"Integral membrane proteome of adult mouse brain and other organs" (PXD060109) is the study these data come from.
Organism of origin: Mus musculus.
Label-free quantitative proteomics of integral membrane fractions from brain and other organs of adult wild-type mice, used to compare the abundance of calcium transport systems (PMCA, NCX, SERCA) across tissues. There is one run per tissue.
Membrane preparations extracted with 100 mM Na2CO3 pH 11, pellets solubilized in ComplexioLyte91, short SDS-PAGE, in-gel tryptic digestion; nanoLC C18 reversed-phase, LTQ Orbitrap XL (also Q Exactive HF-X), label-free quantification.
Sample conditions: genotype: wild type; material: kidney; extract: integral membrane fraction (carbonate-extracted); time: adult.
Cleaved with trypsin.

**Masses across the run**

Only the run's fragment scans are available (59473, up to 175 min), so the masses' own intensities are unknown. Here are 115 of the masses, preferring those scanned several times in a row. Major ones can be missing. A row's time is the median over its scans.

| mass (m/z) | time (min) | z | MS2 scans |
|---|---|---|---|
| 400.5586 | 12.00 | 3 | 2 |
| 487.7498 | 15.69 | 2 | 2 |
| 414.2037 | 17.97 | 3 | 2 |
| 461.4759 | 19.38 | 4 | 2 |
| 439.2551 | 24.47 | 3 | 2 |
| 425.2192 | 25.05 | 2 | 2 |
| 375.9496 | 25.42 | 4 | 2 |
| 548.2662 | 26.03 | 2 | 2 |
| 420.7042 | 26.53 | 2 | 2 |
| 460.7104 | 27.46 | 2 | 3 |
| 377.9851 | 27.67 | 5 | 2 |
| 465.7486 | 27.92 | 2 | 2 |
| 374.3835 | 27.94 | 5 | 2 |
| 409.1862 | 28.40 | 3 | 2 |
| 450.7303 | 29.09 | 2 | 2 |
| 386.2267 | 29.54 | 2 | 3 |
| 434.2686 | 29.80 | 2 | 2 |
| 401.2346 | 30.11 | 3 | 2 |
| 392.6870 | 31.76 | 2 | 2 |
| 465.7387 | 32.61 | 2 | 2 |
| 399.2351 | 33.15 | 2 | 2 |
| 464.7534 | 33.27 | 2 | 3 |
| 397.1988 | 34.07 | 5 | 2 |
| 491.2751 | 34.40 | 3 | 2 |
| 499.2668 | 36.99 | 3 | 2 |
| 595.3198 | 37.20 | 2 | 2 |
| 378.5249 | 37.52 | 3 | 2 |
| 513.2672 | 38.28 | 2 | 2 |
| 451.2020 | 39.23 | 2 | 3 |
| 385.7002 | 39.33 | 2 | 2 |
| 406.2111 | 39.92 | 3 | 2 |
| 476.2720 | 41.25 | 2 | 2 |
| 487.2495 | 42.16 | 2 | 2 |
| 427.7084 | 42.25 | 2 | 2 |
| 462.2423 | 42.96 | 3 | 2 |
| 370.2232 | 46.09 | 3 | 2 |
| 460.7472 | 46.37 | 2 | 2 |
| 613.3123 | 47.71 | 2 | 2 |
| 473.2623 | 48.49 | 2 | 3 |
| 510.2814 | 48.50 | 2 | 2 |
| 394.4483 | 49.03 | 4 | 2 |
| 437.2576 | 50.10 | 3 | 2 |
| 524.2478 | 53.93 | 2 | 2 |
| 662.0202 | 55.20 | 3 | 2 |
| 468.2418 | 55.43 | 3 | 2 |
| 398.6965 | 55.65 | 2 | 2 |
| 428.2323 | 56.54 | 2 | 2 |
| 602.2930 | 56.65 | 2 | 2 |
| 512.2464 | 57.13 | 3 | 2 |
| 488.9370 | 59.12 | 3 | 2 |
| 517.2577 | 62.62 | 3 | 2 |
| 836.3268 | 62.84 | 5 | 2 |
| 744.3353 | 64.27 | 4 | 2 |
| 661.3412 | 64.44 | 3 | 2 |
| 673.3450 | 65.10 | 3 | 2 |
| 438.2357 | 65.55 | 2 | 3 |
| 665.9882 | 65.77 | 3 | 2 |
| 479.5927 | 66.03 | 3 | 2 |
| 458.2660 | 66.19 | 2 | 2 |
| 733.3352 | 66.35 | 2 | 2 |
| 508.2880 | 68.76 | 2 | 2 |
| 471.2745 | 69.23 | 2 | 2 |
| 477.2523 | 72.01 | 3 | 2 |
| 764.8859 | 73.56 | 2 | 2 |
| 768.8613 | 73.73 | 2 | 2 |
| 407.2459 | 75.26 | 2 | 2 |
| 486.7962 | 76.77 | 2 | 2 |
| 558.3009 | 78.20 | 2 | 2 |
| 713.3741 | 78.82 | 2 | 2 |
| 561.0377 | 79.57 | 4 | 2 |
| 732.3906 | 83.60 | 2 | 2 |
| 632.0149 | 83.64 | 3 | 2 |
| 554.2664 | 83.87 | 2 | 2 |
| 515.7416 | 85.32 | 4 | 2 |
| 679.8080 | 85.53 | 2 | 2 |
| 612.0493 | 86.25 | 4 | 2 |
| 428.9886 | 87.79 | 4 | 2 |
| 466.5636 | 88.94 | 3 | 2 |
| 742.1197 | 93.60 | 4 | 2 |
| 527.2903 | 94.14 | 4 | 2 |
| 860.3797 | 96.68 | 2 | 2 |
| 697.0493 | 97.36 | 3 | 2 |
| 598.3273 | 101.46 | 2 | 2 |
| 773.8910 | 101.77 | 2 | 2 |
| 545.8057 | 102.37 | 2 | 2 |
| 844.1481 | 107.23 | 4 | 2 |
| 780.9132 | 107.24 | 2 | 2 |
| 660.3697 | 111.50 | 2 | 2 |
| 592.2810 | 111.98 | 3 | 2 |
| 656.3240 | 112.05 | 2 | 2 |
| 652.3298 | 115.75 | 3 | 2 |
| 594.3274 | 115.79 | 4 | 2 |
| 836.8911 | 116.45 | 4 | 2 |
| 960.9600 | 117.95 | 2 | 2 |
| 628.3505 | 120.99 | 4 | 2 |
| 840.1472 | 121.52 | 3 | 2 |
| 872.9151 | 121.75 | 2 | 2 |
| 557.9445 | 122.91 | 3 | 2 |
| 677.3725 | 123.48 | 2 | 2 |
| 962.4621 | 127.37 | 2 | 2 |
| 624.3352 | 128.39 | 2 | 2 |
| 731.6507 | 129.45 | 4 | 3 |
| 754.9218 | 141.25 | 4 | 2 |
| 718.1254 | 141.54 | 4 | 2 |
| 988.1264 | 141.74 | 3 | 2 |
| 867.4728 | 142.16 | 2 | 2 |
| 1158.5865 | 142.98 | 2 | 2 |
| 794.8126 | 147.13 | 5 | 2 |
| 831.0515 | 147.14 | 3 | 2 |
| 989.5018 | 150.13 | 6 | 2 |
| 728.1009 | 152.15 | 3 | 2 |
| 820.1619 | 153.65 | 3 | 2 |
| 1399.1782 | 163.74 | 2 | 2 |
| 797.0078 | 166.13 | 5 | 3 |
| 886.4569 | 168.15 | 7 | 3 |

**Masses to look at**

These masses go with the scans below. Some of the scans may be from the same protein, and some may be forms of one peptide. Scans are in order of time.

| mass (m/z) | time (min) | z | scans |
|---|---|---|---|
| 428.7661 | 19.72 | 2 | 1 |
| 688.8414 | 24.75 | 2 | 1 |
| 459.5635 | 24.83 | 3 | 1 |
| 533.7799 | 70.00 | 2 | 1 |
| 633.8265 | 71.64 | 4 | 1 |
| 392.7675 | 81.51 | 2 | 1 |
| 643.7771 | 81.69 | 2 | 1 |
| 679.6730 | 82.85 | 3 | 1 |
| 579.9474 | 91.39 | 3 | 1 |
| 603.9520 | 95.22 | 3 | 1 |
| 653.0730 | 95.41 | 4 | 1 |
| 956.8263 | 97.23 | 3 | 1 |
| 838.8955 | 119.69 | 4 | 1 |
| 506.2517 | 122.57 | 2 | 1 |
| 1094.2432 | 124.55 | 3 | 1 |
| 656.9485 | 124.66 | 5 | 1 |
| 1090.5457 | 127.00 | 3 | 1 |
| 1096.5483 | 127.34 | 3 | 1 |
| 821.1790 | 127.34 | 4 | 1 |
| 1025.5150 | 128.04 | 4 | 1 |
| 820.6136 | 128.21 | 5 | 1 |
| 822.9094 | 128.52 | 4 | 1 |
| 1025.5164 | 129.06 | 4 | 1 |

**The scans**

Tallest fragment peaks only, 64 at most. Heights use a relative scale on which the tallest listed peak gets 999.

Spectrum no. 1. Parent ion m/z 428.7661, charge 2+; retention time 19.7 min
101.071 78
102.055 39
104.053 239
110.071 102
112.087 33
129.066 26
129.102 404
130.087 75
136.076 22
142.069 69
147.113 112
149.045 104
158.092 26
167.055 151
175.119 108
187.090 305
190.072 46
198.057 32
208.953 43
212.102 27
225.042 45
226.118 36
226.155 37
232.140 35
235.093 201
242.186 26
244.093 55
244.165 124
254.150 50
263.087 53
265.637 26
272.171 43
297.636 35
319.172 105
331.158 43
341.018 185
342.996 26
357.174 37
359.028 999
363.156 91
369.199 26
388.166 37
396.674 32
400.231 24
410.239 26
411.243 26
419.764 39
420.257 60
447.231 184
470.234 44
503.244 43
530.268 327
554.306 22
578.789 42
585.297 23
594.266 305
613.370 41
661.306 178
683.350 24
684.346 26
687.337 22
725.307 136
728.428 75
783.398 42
Assignments:
102.055  Imm-E
129.102  y1-H2O
130.087  y1-NH3
147.113  y1
226.155  y2-H2O
242.186  b2
244.165  y2
419.764  precursor-H2O²⁺
420.257  precursor-NH3²⁺
613.370  b5
728.428  y6
ID: KLNEKPK
How sure: fair
Also possible: KKLENPK - speculative
More than one peptide fits the precursor and some of the fragments.
Source protein: Zinc finger protein 318 (Znf318, Q99PP2), if the peptide is right

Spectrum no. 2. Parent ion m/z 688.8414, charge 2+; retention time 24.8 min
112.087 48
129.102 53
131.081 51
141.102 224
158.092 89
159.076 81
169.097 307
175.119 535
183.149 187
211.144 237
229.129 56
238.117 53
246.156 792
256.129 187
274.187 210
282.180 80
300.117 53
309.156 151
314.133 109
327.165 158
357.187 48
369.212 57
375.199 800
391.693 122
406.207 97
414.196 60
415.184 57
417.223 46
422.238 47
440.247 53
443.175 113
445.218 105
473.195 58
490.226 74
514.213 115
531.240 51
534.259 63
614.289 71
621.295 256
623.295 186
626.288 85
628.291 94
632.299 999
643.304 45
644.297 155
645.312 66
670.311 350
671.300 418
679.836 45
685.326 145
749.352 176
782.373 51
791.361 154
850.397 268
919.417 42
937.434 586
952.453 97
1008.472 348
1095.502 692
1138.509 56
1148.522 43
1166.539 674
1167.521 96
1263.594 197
Assignments:
112.087  Imm-R-NH3
131.081  internal AS-CO
141.102  internal PA-CO
158.092  y1-NH3
159.076  internal AS
169.097  internal PA
175.119  y1
183.149  a2
211.144  b2
238.117  internal PAS-H2O
256.129  internal PAS
282.180  b3
327.165  internal PASA
369.212  b4
406.207  y4
414.196  internal PASAS
422.238  b5-H2O
440.247  b5
534.259  y5
621.295  y6
623.295  y13-H2O²⁺
632.299  y13²⁺
679.836  precursor-H2O²⁺
749.352  y7
850.397  y8
919.417  y9-H2O
937.434  y9
1008.472  y10
1095.502  y11
1148.522  y12-H2O
1166.539  y12
1263.594  y13
ID: IPASASTQSQGSSR
How sure: firm
Source protein: Transmembrane protein 176A (Tmem176a, Q9DCS1)

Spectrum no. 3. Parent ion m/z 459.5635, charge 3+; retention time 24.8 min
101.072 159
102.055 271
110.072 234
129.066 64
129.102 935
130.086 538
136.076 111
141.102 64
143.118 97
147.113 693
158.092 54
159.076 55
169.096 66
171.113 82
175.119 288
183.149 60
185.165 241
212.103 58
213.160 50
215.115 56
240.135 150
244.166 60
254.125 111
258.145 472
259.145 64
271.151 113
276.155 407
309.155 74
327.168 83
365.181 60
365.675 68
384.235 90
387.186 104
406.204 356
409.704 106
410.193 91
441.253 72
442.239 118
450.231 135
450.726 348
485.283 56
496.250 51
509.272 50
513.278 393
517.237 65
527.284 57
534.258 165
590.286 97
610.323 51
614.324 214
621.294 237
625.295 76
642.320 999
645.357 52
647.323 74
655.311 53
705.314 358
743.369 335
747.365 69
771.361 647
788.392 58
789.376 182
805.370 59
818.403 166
The same neutral mass as scan 2, in a different charge state and at about the same time. The peaks in common include that scan's y1, y4, y5 and y6.
Assignments:
101.072  Imm-Q
158.092  y1-NH3
175.119  y1
183.149  a2
406.204  y4
509.272  b6-H2O
517.237  y5-NH3
527.284  b6
534.258  y5
610.323  b7-H2O
621.294  y6
ID: IPASASTQSQGSSR
How sure: good
Source protein: Transmembrane protein 176A (Tmem176a, Q9DCS1)

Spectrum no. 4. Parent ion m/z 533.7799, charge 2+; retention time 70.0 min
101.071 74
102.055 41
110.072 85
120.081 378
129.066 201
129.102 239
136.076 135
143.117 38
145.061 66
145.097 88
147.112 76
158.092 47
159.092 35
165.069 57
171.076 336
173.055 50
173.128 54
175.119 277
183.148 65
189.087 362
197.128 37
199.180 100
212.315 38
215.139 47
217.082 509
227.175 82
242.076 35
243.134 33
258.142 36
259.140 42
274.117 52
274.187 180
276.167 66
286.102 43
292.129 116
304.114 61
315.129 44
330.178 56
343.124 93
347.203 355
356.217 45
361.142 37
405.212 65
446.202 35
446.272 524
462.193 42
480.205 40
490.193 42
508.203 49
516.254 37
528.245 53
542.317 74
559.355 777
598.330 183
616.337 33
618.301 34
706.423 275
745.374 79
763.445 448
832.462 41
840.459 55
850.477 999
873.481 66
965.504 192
Assignments:
120.081  Imm-F
145.061  internal SG
158.092  y1-NH3
175.119  y1
189.087  a2
217.082  b2
259.140  y2-NH3
274.117  internal SGF-H2O
276.167  y2
286.102  b3-H2O
292.129  internal SGF
304.114  b3
330.178  y3-NH3
343.124  b4-H2O
347.203  y3
405.212  internal SGFL
446.272  y4
490.193  b5-H2O
508.203  b5
559.355  y5
706.423  y6
763.445  y7
832.462  y8-H2O
850.477  y8
965.504  y9
ID: TDSGFLVATR
How sure: firm
Source protein: Cadherin-16 (Cdh16, O88338)

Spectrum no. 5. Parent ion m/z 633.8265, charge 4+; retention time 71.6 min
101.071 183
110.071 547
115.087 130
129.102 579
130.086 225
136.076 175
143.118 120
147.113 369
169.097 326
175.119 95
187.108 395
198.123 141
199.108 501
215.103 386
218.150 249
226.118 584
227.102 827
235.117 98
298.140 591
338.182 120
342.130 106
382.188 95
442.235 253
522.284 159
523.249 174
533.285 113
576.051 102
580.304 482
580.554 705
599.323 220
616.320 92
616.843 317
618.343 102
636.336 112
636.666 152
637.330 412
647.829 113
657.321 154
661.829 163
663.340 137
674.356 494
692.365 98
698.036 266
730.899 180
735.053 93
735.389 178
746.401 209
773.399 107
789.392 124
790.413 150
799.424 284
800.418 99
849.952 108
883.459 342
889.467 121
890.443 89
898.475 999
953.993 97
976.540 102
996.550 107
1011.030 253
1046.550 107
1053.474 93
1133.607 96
Assignments:
101.071  Imm-Q
110.071  Imm-H
129.102  y1-H2O
130.086  y1-NH3
147.113  y1
169.097  internal AP
187.108  a2
198.123  internal PQ-CO
199.108  internal PT
215.103  b2
218.150  y2
226.118  internal PQ
227.102  internal PE
298.140  internal PEA
342.130  internal DPE
442.235  y8²⁺
523.249  internal PEAPQ
533.285  y14³⁺
580.304  y21⁴⁺
580.554  y21⁴⁺+i
599.323  y16³⁺
616.843  y11²⁺
618.343  y6
674.356  y12²⁺
698.036  y19³⁺
730.899  y13²⁺
746.401  y7
773.399  y21³⁺
790.413  y14-H2O²⁺
799.424  y14²⁺
849.952  y15²⁺
883.459  y8
889.467  y16-H2O²⁺
898.475  y16²⁺
953.993  y17-NH3²⁺
996.550  y9
1011.030  y18²⁺
1046.550  y19²⁺
1133.607  y10
ID: VDPEAPQPTHIDVHIHQESALAK
How sure: firm
Source protein: Transmembrane protein 176A (Tmem176a, Q9DCS1)

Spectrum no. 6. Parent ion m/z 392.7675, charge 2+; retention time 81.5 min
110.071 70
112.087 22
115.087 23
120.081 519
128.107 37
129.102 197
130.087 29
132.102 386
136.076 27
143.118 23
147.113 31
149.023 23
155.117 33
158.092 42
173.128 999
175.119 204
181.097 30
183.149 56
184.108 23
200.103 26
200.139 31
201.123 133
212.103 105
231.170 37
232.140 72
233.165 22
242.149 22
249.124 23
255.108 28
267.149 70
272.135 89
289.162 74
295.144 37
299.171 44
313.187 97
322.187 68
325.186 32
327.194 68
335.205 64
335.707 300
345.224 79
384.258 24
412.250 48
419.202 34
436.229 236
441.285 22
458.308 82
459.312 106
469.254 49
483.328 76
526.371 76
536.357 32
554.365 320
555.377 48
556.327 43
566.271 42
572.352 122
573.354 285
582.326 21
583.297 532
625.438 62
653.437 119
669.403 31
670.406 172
Assignments:
132.102  y1
231.170  y2
233.165  b5-H2O²⁺
384.258  precursor-NH3²⁺
483.328  b5
526.371  a6
536.357  b6-H2O
554.365  b6
625.438  a7
653.437  b7
ID: KLLGAAVI
How sure: good
Source protein: Transmembrane protein 176A (Tmem176a, Q9DCS1)
Probable co-eluting peptide: LPNLLGR (2+, m/z 391.75): y1 175.119, y2 232.140, b3 325.186, y3 345.224, y4 458.308, y5 572.352, y6 669.403

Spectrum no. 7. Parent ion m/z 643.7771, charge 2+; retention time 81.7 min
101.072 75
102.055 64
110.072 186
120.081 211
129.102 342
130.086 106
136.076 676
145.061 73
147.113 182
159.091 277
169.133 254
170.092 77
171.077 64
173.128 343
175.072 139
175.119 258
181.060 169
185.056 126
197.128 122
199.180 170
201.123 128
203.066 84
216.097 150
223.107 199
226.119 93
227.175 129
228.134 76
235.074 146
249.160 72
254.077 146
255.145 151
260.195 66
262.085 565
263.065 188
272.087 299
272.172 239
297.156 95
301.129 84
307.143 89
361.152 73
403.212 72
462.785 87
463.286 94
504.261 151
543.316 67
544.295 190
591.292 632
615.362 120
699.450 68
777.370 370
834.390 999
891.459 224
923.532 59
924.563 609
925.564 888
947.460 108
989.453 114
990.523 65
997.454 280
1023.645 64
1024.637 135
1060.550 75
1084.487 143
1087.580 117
Assignments:
136.076  Imm-Y
159.091  Imm-W
175.072  a2
175.119  y1
185.056  b2-H2O
203.066  b2
255.145  y2-NH3
272.087  b3-H2O
272.172  y2
403.212  y3
504.261  y4
591.292  y5
777.370  y6
834.390  y7
997.454  y8
1084.487  y9
ID: DSSYGWSTMPR
How sure: firm
Source protein: Transmembrane protein 176A (Tmem176a, Q9DCS1)

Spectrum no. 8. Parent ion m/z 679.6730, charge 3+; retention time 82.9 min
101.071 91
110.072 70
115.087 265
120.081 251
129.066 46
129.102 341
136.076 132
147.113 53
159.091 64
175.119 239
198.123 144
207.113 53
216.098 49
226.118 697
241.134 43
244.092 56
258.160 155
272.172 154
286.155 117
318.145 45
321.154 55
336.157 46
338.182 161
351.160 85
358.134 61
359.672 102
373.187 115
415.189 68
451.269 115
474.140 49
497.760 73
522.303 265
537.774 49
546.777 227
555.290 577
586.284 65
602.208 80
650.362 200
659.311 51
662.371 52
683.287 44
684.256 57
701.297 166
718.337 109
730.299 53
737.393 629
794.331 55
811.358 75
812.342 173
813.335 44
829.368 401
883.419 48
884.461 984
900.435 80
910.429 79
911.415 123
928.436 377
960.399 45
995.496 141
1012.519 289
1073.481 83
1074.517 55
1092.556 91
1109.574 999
Assignments:
101.071  Imm-Q
120.081  Imm-F
136.076  Imm-Y
175.119  y1
198.123  internal PQ-CO
216.098  internal SQ
226.118  internal PQ
244.092  internal EN
321.154  y2-NH3
338.182  y2
351.160  b6²⁺
358.134  internal NDQ
373.187  internal PQF
415.189  b7²⁺
451.269  y3
497.760  y8-H2O²⁺
522.303  y4
546.777  y9-NH3²⁺
555.290  y9²⁺
586.284  b5
650.362  y5
659.311  internal PQFSQA
737.393  y6
811.358  b7-H2O
812.342  b7-NH3
829.368  b7
884.461  y7
910.429  b8-H2O
911.415  b8-NH3
928.436  b8
995.496  y8-NH3
1012.519  y8
1092.556  y9-NH3
1109.574  y9
ID: VKDENDQVPQFSQAIYR
How sure: firm
Source protein: Cadherin-16 (Cdh16, O88338)

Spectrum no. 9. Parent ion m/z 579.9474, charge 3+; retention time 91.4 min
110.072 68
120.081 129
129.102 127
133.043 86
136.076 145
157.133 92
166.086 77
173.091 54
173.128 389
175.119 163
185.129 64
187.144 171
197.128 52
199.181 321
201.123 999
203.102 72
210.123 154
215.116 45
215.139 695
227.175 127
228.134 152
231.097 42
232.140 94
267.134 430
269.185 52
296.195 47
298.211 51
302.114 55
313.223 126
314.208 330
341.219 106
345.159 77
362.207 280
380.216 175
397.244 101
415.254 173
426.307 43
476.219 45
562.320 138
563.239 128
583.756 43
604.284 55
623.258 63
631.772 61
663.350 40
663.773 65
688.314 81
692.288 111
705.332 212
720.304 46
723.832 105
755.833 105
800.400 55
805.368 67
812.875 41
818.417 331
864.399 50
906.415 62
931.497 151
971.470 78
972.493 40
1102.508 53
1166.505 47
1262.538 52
Assignments:
136.076  Imm-Y
173.091  a2
175.119  y1
215.116  y2-NH3
232.140  y2
563.239  y5
692.288  y6
805.368  y7
906.415  y8
ID: AEYQLQVTLESEDGR
How sure: good
Source protein: Cadherin-16 (Cdh16, O88338)

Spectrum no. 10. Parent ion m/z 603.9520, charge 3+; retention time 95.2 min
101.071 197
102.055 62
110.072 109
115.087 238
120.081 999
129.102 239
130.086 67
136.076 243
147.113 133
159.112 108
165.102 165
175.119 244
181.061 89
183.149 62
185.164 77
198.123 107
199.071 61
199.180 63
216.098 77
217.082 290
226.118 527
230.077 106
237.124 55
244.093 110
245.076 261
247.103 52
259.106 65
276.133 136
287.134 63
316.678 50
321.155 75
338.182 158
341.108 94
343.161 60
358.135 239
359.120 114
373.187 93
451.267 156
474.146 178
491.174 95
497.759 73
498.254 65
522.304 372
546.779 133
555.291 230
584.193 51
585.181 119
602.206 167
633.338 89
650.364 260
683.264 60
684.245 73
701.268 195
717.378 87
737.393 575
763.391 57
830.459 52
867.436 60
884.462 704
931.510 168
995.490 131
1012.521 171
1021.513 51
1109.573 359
Against scan 8, this peptide measures about 227.16 Da lighter. Recurring here: scan 8's y3, y4, y5, y6, y7, y8, y9 and y9²⁺. Shifted by that mass: scan 8's b5 to 359.120 (b3 here), b7 to 602.206 (b5 here), b8 to 701.268 (b6 here).
Assignments:
101.071  Imm-Q
102.055  Imm-E
120.081  Imm-F
136.076  Imm-Y
175.119  y1
198.123  internal PQ-CO
216.098  internal SQ
217.082  a2
226.118  internal PQ
230.077  internal ND
244.093  internal EN
245.076  b2
276.133  internal QF
287.134  internal SQA
321.155  y2-NH3
338.182  y2
341.108  b3-H2O
343.161  internal DQV
358.135  internal NDQ
359.120  b3
373.187  internal PQF
451.267  y3
474.146  b4
497.759  y8-H2O²⁺
498.254  y8-NH3²⁺
522.304  y4
546.779  y9-NH3²⁺
555.291  y9²⁺
584.193  b5-H2O
585.181  b5-NH3
602.206  b5
633.338  y5-NH3
650.364  y5
683.264  b6-H2O
684.245  b6-NH3
701.268  b6
737.393  y6
867.436  y7-NH3
884.462  y7
995.490  y8-NH3
1012.521  y8
1109.573  y9
ID: DENDQVPQFSQAIYR
How sure: firm
Source protein: Cadherin-16 (Cdh16, O88338)

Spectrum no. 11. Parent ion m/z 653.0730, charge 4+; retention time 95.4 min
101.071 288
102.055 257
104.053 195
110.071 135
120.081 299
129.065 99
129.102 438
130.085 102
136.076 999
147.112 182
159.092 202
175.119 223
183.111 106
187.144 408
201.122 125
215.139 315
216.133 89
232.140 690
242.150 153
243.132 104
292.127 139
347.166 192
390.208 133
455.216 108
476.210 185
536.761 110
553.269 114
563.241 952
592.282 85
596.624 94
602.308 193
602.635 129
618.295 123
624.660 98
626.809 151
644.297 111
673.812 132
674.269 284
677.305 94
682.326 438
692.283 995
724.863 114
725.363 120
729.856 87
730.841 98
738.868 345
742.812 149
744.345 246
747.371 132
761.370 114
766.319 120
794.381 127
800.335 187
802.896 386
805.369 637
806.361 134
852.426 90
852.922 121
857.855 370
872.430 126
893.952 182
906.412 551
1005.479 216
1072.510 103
Relative to scan 9, the neutral mass is about 871.44 Da heavier. Shared peaks include that scan's y1, y2, y5, y6, y7 and y8.
Assignments:
101.071  Imm-Q
102.055  Imm-E
136.076  Imm-Y
175.119  y1
183.111  internal VT-H2O
187.144  a2
201.122  internal VT
215.139  b2
232.140  y2
242.150  internal QL
243.132  internal LE
292.127  internal YQ
347.166  y3
455.216  b11³⁺
476.210  y4
536.761  b9²⁺
563.241  y5
602.308  b15³⁺
618.295  b10²⁺
673.812  b11-NH3²⁺
674.269  y6-H2O
682.326  b11²⁺
692.283  y6
729.856  b12-H2O²⁺
738.868  b12²⁺
744.345  b6
794.381  b13-NH3²⁺
802.896  b13²⁺
805.369  y7
852.426  b14²⁺
852.922  b14²⁺+i
872.430  b7
893.952  b15-H2O²⁺
906.412  y8
1005.479  y9
1072.510  b9
ID: TLDREEKAEYQLQVTLESEDGR
How sure: firm
Source protein: Cadherin-16 (Cdh16, O88338)

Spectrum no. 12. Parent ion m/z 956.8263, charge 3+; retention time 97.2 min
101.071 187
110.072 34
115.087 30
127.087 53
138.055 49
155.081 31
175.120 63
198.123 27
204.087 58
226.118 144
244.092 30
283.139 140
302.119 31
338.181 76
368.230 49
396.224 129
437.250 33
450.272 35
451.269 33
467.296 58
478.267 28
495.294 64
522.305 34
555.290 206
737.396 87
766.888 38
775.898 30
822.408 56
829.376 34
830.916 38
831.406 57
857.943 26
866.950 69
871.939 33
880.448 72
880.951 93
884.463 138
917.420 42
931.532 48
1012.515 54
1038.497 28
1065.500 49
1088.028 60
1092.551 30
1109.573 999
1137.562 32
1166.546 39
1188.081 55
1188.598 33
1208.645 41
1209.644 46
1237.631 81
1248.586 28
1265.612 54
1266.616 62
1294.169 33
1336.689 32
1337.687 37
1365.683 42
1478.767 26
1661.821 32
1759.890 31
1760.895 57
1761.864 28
Relative to scan 8, the neutral mass is about 831.46 Da heavier. Shared peaks include scan 8's y2, y3, y4, y6, y7, y8, y9 and y9²⁺. Moved by the same mass, divided by the ion's charge: that scan's b6²⁺ to 766.888 (b14²⁺ here), b7²⁺ to 830.916 (b15²⁺ here), b8 to 1759.890 (b16 here).
Assignments:
101.071  Imm-Q
110.072  Imm-H
127.087  a2
155.081  b2
175.120  y1
198.123  internal PQ-CO
226.118  internal PQ
244.092  internal EN
283.139  b3
338.181  y2
368.230  a4
396.224  b4
437.250  internal VTVH
451.269  y3
467.296  a5
478.267  b5-NH3
495.294  b5
522.305  y4
555.290  y9²⁺
737.396  y6
766.888  b14²⁺
822.408  b15-NH3²⁺
830.916  b15²⁺
871.939  b16-NH3²⁺
880.448  b16²⁺
880.951  b16²⁺+i
884.463  y7
931.532  b9
1012.515  y8
1092.551  y9-NH3
1109.573  y9
1208.645  y10
1209.644  y10+i
1336.689  y11
1337.687  y11+i
1759.890  b16
1760.895  b16+i
ID: GPQLVTVHVKDENDQVPQFSQAIYR
How sure: firm
Source protein: Cadherin-16 (Cdh16, O88338)

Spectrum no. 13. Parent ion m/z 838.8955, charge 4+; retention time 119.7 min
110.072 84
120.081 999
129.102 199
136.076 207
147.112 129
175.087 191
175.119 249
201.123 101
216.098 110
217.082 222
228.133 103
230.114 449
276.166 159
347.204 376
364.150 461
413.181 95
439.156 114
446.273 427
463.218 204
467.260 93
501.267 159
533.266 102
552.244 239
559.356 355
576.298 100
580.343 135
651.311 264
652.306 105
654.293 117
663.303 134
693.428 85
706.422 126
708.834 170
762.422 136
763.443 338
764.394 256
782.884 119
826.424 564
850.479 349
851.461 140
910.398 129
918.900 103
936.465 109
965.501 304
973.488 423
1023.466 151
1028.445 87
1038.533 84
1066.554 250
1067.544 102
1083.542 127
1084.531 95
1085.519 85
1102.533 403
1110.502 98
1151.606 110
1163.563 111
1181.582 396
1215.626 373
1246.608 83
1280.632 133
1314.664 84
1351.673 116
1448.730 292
Compared with scan 4, this peptide measures about 2286.01 Da heavier. Recurring here: that scan's y2, y3, y4, y5, y6, y7, y8 and y9.
Assignments:
110.072  Imm-H
120.081  Imm-F
175.119  y1
201.123  internal LS
216.098  internal NT
217.082  a2
276.166  y2
347.204  y3
439.156  b4
446.273  y4
552.244  b5
559.356  y5
651.311  b6
654.293  b13-H2O²⁺
663.303  b13²⁺
706.422  y6
763.443  y7
764.394  b7
850.479  y8
918.900  b18-H2O²⁺
965.501  y9
1023.466  b10
1028.445  b20-NH3²⁺
1066.554  y10
1110.502  b11
1163.563  y11-H2O
1181.582  y11
1280.632  y12
1351.673  y13
ID: DEGHIVLSGDSNTADQNTFAVDTDSGFLVATR
How sure: firm
Source protein: Cadherin-16 (Cdh16, O88338)

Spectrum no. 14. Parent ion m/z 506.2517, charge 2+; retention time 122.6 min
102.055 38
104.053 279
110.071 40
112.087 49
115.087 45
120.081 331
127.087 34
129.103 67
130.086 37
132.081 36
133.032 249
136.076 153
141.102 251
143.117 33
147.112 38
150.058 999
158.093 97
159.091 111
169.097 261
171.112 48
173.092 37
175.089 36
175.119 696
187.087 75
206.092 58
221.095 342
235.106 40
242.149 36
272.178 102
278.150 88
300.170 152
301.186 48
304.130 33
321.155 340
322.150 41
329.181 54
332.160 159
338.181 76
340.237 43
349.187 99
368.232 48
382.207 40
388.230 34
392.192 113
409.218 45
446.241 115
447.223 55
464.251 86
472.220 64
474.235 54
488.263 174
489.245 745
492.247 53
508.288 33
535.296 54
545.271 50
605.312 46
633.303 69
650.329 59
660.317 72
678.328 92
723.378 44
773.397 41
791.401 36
Assignments: none made
ID: no reliable match

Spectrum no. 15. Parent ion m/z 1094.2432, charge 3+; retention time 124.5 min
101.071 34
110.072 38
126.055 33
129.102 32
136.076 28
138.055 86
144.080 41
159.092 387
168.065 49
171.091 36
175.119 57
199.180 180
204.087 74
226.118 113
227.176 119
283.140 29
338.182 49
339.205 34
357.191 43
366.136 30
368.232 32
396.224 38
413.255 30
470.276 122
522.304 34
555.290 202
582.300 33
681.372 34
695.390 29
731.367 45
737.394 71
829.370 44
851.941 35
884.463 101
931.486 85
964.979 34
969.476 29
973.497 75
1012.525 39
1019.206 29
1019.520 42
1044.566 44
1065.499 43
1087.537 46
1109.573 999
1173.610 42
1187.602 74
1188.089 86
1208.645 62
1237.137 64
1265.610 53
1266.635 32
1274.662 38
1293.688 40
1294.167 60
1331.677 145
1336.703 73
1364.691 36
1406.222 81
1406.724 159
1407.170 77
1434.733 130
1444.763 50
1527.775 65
Relative to scan 12, this peptide measures about 412.25 Da heavier. Recurring here: scan 12's y4, y6, y7, y8, y9, y9²⁺, y10 and y11. Shifted by that mass: scan 12's b3 to 695.390 (b6 here).
Assignments:
101.071  Imm-Q
110.072  Imm-H
136.076  Imm-Y
159.092  Imm-W
175.119  y1
199.180  a2
226.118  internal PQ
227.176  b2
283.140  internal GPQ
338.182  y2
339.205  internal PQL
357.191  internal LWG
396.224  internal GPQL
413.255  b3
470.276  b4
522.304  y4
555.290  y9²⁺
695.390  b6
737.394  y6
884.463  y7
969.476  y16²⁺
1012.525  y8
1087.537  y18²⁺
1109.573  y9
1187.602  y20²⁺
1208.645  y10
1237.137  y21²⁺
1336.703  y11
1406.222  y24²⁺
1406.724  b25-H2O²⁺
1434.733  y25²⁺
1527.775  y26²⁺
ID: ILWGPQLVTVHVKDENDQVPQFSQAIYR
How sure: firm
Source protein: Cadherin-16 (Cdh16, O88338)

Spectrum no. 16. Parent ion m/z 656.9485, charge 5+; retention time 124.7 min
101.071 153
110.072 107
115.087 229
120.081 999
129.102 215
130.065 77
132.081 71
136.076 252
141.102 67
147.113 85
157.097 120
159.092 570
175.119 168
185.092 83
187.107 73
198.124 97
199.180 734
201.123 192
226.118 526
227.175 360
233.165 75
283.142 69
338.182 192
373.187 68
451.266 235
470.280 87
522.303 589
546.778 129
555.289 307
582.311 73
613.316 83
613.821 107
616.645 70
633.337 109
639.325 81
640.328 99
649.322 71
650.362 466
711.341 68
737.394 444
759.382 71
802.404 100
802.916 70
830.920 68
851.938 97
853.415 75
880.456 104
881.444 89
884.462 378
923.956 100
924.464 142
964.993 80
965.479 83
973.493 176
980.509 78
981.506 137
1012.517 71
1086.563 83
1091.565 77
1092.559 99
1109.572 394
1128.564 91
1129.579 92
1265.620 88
The same neutral mass as scan 15, in a different charge state and at about the same time. The peaks in common include that scan's y1, y2, y4, y6, y7, y8, y9 and y9²⁺.
Assignments:
101.071  Imm-Q
110.072  Imm-H
120.081  Imm-F
136.076  Imm-Y
159.092  Imm-W
175.119  y1
198.124  internal PQ-CO
199.180  a2
201.123  internal VT
226.118  internal PQ
227.175  b2
283.142  internal GPQ
338.182  y2
373.187  internal PQF
451.266  y3
470.280  b4
522.303  y4
546.778  y9-NH3²⁺
555.289  y9²⁺
633.337  y5-NH3
650.362  y5
737.394  y6
884.462  y7
1012.517  y8
1091.565  y9-H2O
1092.559  y9-H2O+i
1109.572  y9
1128.564  y19-NH3²⁺
ID: ILWGPQLVTVHVKDENDQVPQFSQAIYR
How sure: good
Source protein: Cadherin-16 (Cdh16, O88338)

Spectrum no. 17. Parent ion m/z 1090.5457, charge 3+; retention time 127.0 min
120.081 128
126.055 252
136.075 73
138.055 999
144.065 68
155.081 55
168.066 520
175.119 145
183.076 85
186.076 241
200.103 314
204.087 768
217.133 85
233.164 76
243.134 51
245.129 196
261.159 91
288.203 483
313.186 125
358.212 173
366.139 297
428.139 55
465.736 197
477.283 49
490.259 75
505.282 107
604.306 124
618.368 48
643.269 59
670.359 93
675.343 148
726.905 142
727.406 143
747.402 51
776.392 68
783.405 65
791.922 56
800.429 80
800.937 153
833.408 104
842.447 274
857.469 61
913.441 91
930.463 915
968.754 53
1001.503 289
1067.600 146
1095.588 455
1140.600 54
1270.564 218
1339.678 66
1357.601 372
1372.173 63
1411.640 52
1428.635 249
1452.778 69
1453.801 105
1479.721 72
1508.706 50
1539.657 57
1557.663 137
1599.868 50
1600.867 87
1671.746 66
Assignments:
120.081  Imm-F
155.081  internal PG
175.119  y1
183.076  b2-NH3
200.103  b2
217.133  internal PF-CO
233.164  internal FL-CO
243.134  internal LE
245.129  internal PF
261.159  internal FL
288.203  y2
313.186  b3
358.212  internal PFL
465.736  y9²⁺
490.259  y4
505.282  internal PFLF
604.306  y5
618.368  internal PFLFL
670.359  b13²⁺
675.343  y6
726.905  b14²⁺
727.406  b14²⁺+i
747.402  internal PFLFLE
776.392  y7
791.922  b15-NH3²⁺
800.429  b15²⁺
800.937  b15²⁺+i
833.408  y8
842.447  b8
913.441  y9-NH3
930.463  y9
1001.503  y10
1067.600  a11
1095.588  b11
1270.564  y13
1357.601  y14
1428.635  y15
1452.778  b14
1539.657  y16-H2O
1557.663  y16
1599.868  b15
1600.867  b15+i
ID: AQLSQGTRPGVPFLFLEASD[-18.0106]GDAPGTANSDLR
How sure: tentative
Also possible: AQLSQGTRPGVPFLFLEASDGD[-18.0106]APGTANSDLR - tentative
The site of the modification is ambiguous.
Source protein: Cadherin-16 (Cdh16, O88338)

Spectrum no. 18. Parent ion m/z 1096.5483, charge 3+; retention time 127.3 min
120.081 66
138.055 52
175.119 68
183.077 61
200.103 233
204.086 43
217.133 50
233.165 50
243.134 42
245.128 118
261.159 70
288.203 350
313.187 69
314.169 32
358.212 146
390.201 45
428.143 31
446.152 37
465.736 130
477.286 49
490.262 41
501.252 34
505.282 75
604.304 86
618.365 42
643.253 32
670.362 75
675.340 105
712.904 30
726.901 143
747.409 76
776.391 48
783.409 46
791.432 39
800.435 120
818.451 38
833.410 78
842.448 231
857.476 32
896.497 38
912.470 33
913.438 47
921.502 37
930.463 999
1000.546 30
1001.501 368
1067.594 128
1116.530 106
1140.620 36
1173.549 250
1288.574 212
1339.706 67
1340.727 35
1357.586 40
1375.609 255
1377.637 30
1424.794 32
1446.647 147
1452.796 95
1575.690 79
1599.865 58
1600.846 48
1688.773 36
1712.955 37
Assignments:
120.081  Imm-F
175.119  y1
183.077  b2-NH3
200.103  b2
217.133  internal PF-CO
233.165  internal FL-CO
243.134  internal LE
245.128  internal PF
261.159  internal FL
288.203  y2
313.187  b3
314.169  internal LEA
358.212  internal PFL
390.201  internal FLE
465.736  y9²⁺
490.262  y4
501.252  y10²⁺
505.282  internal PFLF
604.304  y5
618.365  internal PFLFL
670.362  b13²⁺
675.340  y6
726.901  b14²⁺
747.409  internal PFLFLE
776.391  y7
791.432  b15-H2O²⁺
800.435  b15²⁺
833.410  y8
842.448  b8
913.438  y9-NH3
921.502  b17²⁺
930.463  y9
1001.501  y10
1116.530  y11
1173.549  y12
1288.574  y13
1339.706  b13
1357.586  y14-H2O
1375.609  y14
1424.794  a14
1446.647  y15
1452.796  b14
1575.690  y16
1599.865  b15
1688.773  y17
1712.955  b16
ID: AQLSQGTRPGVPFLFLEASDGDAPGTANSDLR
How sure: firm
Source protein: Cadherin-16 (Cdh16, O88338)

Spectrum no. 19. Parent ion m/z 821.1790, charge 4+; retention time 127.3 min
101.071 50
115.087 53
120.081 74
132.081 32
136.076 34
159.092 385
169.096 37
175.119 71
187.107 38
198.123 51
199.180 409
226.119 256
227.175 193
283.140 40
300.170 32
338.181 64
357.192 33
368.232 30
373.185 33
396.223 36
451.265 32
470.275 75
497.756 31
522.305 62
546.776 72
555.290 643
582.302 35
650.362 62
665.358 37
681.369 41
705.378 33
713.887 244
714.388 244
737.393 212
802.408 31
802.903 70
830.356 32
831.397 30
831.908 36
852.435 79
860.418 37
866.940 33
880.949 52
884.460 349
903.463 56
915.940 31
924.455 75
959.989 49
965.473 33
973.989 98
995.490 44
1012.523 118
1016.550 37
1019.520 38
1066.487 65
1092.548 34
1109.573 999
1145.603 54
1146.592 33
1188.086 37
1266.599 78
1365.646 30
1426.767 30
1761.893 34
Compared with scan 15, this peptide measures about 0.98 Da heavier. Recurring here: that scan's y1, y2, y4, y6, y7, y8, y9 and y9²⁺. Shifted by that mass, divided by the ion's charge: scan 15's y20²⁺ to 1188.086.
Assignments:
101.071  Imm-Q
120.081  Imm-F
136.076  Imm-Y
159.092  Imm-W
175.119  y1
198.123  internal PQ-CO
199.180  a2
226.119  internal PQ
227.175  b2
283.140  internal GPQ
300.170  internal LW
338.181  y2
357.192  internal LWG
373.185  internal PQF
396.223  internal GPQL
451.265  y3
470.275  b4
497.756  y8-H2O²⁺
522.305  y4
546.776  y9-NH3²⁺
555.290  y9²⁺
650.362  y5
737.393  y6
884.460  y7
995.490  y8-NH3
1012.523  y8
1092.548  y9-NH3
1109.573  y9
1188.086  y20²⁺
ID: ILWGPQLVTVHVKDEN[+0.9840]DQVPQFSQAIYR
How sure: tentative
Also possible: ILWGPQLVTVHVKDENDQ[+0.9840]VPQFSQAIYR - speculative
The site of the modification is ambiguous.
Source protein: Cadherin-16 (Cdh16, O88338), if the peptide is right

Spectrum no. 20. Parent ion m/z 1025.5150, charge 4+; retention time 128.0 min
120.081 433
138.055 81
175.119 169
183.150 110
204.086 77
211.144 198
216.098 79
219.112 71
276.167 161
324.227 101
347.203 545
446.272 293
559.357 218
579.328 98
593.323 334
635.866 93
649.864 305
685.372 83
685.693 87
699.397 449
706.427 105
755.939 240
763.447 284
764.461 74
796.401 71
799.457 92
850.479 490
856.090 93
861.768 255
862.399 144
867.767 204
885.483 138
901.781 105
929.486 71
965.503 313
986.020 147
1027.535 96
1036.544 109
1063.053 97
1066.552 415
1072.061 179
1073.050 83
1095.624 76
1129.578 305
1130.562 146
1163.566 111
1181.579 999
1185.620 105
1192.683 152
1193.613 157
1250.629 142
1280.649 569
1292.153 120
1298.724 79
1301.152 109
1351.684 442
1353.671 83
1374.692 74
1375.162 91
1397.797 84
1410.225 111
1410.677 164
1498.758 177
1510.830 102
Compared with scan 13, this peptide measures about 746.48 Da heavier. Recurring here: scan 13's y6, y7, y8, y9, y10, y11, y12 and y13. Moved by the same mass, divided by the ion's charge: that scan's b5 to 1298.724 (b12 here), b6 to 1397.797 (b13 here), b13²⁺ to 1036.544 (b20²⁺ here).
Assignments:
120.081  Imm-F
175.119  y1
183.150  a2
211.144  b2
216.098  internal NT
219.112  internal FA
276.167  y2
324.227  b3
347.203  y3
446.272  y4
559.357  y5
593.323  b11²⁺
649.864  b12²⁺
699.397  b13²⁺
706.427  y6
755.939  b14²⁺
763.447  y7
799.457  b15²⁺
850.479  y8
867.767  b25³⁺
885.483  b17²⁺
965.503  y9
986.020  b19²⁺
1027.535  b20-H2O²⁺
1036.544  b20²⁺
1063.053  b21-H2O²⁺
1066.552  y10
1072.061  b21²⁺
1129.578  b22²⁺
1163.566  y11-H2O
1181.579  y11
1193.613  b23²⁺
1250.629  b24²⁺
1280.649  y12
1292.153  b25-H2O²⁺
1298.724  b12
1301.152  b25²⁺
1351.684  y13
1374.692  b26²⁺
1397.797  b13
1498.758  y14
ID: LPLPLGRDEGHIVLSGDSNTADQNTFAVDTDSGFLVATR
How sure: firm
Source protein: Cadherin-16 (Cdh16, O88338)

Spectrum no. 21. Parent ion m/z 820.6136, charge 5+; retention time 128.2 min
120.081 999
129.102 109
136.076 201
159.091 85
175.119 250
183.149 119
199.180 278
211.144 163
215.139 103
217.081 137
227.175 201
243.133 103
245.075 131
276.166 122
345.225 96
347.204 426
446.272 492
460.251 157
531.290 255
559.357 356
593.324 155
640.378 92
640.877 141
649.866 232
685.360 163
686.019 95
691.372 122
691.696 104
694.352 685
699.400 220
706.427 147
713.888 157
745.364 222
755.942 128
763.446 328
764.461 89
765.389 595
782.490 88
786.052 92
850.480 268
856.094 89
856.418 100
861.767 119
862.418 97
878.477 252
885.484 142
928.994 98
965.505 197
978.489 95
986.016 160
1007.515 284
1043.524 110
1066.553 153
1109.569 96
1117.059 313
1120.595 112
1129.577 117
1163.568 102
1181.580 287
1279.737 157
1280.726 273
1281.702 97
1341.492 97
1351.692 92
Same neutral mass as scan 20, in a different charge state and at about the same time. Recurring here: that scan's y5, y6, y7, y8, y9, y10, y11 and y13.
Assignments:
120.081  Imm-F
175.119  y1
183.149  a2
211.144  b2
217.081  internal DT
276.166  y2
347.204  y3
446.272  y4
559.357  y5
593.324  b11²⁺
649.866  b12²⁺
699.400  b13²⁺
706.427  y6
755.942  b14²⁺
763.446  y7
850.480  y8
885.484  b17²⁺
928.994  b18²⁺
965.505  y9
986.016  b19²⁺
1066.553  y10
1129.577  b22²⁺
1163.568  y11-H2O
1181.580  y11
1281.702  b12-NH3
1351.692  y13
ID: LPLPLGRDEGHIVLSGDSNTADQNTFAVDTDSGFLVATR
How sure: firm
Source protein: Cadherin-16 (Cdh16, O88338)
Probable co-eluting peptide: DEFTNTC[+57.0215]AADSEIELAYADVAR (3+, m/z 821.03): b2 245.075, y3 345.225, y4 460.251, y5 531.290, y6 694.352, y7 765.389, y8 878.477, y9 1007.515, y10 1120.595, b12 1341.492

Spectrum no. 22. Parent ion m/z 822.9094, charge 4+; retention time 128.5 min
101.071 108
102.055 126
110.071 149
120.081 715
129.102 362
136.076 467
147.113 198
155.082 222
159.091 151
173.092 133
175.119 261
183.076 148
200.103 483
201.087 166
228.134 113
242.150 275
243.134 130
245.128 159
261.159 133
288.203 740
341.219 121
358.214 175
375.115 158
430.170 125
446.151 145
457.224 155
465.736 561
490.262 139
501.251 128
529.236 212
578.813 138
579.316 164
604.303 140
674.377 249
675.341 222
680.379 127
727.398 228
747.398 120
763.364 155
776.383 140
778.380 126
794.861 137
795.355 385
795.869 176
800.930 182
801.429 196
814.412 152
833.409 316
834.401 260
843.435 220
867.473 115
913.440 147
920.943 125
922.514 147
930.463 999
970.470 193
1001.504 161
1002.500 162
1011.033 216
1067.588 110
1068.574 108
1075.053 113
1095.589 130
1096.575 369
Compared with scan 18, the neutral mass is about 0.99 Da heavier. Shared peaks include that scan's y5, y6, y7, y8, y9, y9²⁺, y10 and y10²⁺. Shifted by that mass, divided by the ion's charge: that scan's b8 to 843.435, b14²⁺ to 727.398, b15²⁺ to 800.930.
Assignments:
101.071  Imm-Q
102.055  Imm-E
120.081  Imm-F
155.082  internal PG
173.092  internal TA
175.119  y1
183.076  b2-NH3
200.103  b2
201.087  internal EA
242.150  internal QL
243.134  internal LE
245.128  internal PF
261.159  internal FL
288.203  y2
358.214  internal PFL
375.115  internal SDGD
457.224  y9-NH3²⁺
465.736  y9²⁺
490.262  y4
501.251  y10²⁺
604.303  y5
675.341  y6
727.398  b14²⁺
776.383  y7
800.930  b15²⁺
801.429  b15²⁺+i
833.409  y8
843.435  b8
913.440  y9-NH3
930.463  y9
1001.504  y10
1002.500  y10+i
1068.574  a11
1096.575  b11
ID: AQLSQ[+0.9840]GTRPGVPFLFLEASDGDAPGTANSDLR
How sure: fair
Also possible: AQ[+0.9840]LSQGTRPGVPFLFLEASDGDAPGTANSDLR - speculative
The site of the modification is ambiguous.
Source protein: Cadherin-16 (Cdh16, O88338), if the peptide is right

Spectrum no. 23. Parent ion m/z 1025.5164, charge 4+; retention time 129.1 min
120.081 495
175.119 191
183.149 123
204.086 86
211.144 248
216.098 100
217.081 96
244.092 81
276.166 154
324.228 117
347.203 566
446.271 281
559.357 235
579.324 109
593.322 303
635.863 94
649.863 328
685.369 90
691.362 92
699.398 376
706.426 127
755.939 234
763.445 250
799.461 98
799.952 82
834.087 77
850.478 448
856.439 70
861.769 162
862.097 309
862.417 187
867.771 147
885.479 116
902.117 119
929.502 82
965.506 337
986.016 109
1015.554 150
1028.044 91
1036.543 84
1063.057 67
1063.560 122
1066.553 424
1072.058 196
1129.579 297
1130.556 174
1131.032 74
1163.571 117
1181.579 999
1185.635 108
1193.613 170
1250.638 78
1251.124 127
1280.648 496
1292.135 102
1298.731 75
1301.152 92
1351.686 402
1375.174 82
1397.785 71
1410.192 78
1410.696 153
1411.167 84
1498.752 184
The same neutral mass as scan 21, at another charge. Recurring here: that scan's y5, y6, y7, y8, y9, y10, y11 and y13.
Assignments:
120.081  Imm-F
175.119  y1
183.149  a2
211.144  b2
216.098  internal NT
217.081  internal DT
244.092  internal DQ
276.166  y2
324.228  b3
347.203  y3
446.271  y4
559.357  y5
593.322  b11²⁺
649.863  b12²⁺
691.362  b20³⁺
699.398  b13²⁺
706.426  y6
755.939  b14²⁺
763.445  y7
799.461  b15²⁺
834.087  b24³⁺
850.478  y8
867.771  b25³⁺
885.479  b17²⁺
965.506  y9
986.016  b19²⁺
1036.543  b20²⁺
1063.057  b21-H2O²⁺
1063.560  b21-H2O²⁺+i
1066.553  y10
1072.058  b21²⁺
1129.579  b22²⁺
1163.571  y11-H2O
1181.579  y11
1185.635  b11
1193.613  b23²⁺
1250.638  b24²⁺
1280.648  y12
1292.135  b25-H2O²⁺
1298.731  b12
1301.152  b25²⁺
1351.686  y13
1397.785  b13
1410.192  b27²⁺
1410.696  b27²⁺+i
1498.752  y14
ID: LPLPLGRDEGHIVLSGDSNTADQNTFAVDTDSGFLVATR
How sure: firm
Source protein: Cadherin-16 (Cdh16, O88338)

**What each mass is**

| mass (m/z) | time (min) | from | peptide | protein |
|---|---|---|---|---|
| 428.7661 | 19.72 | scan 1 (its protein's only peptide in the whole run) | KLNEKPK (uncertain) | Znf318, if the peptide is right (rests on one peptide) |
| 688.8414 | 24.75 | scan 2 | IPASASTQSQGSSR | Tmem176a |
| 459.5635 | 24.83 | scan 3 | IPASASTQSQGSSR | Tmem176a |
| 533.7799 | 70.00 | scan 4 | TDSGFLVATR | Cdh16 |
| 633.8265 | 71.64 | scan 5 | VDPEAPQPTHIDVHIHQESALAK | Tmem176a |
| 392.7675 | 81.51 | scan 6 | KLLGAAVI | Tmem176a |
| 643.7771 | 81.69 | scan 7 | DSSYGWSTMPR | Tmem176a |
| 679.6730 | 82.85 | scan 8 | VKDENDQVPQFSQAIYR | Cdh16 |
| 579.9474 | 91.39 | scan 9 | AEYQLQVTLESEDGR | Cdh16 |
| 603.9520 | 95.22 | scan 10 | DENDQVPQFSQAIYR | Cdh16 |
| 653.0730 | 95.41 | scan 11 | TLDREEKAEYQLQVTLESEDGR | Cdh16 |
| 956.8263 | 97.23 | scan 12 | GPQLVTVHVKDENDQVPQFSQAIYR | Cdh16 |
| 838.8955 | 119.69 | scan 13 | DEGHIVLSGDSNTADQNTFAVDTDSGFLVATR | Cdh16 |
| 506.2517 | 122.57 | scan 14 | unknown | - |
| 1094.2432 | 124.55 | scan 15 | ILWGPQLVTVHVKDENDQVPQFSQAIYR | Cdh16 |
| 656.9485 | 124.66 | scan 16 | ILWGPQLVTVHVKDENDQVPQFSQAIYR | Cdh16 |
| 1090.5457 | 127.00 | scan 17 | AQLSQGTRPGVPFLFLEASD[-18.0106]GDAPGTANSDLR (site uncertain) | Cdh16 |
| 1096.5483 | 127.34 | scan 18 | AQLSQGTRPGVPFLFLEASDGDAPGTANSDLR | Cdh16 |
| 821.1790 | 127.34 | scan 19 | ILWGPQLVTVHVKDEN[+0.9840]DQVPQFSQAIYR (uncertain) | Cdh16, if the peptide is right |
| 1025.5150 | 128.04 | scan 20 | LPLPLGRDEGHIVLSGDSNTADQNTFAVDTDSGFLVATR | Cdh16 |
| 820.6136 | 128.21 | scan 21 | LPLPLGRDEGHIVLSGDSNTADQNTFAVDTDSGFLVATR | Cdh16 |
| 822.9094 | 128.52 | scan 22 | AQLSQ[+0.9840]GTRPGVPFLFLEASDGDAPGTANSDLR (uncertain) | Cdh16, if the peptide is right |
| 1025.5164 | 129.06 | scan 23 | LPLPLGRDEGHIVLSGDSNTADQNTFAVDTDSGFLVATR | Cdh16 |

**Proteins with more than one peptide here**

- Scans 2, 3, 5, 6 and 7: 4 peptides of Transmembrane protein 176A (Tmem176a, Q9DCS1). These scans cover residues 13-35, 46-59, 162-172 and 237-244 of its 244 residues.
- Scans 4, 8, 9, 10, 11, 12, 13, 15, 16, 17, 18, 20, 21 and 23: 10 peptides of Cadherin-16 (Cdh16, O88338). These scans cover residues 46-166 of its 830 residues. Scans 19 and 22 may belong here too.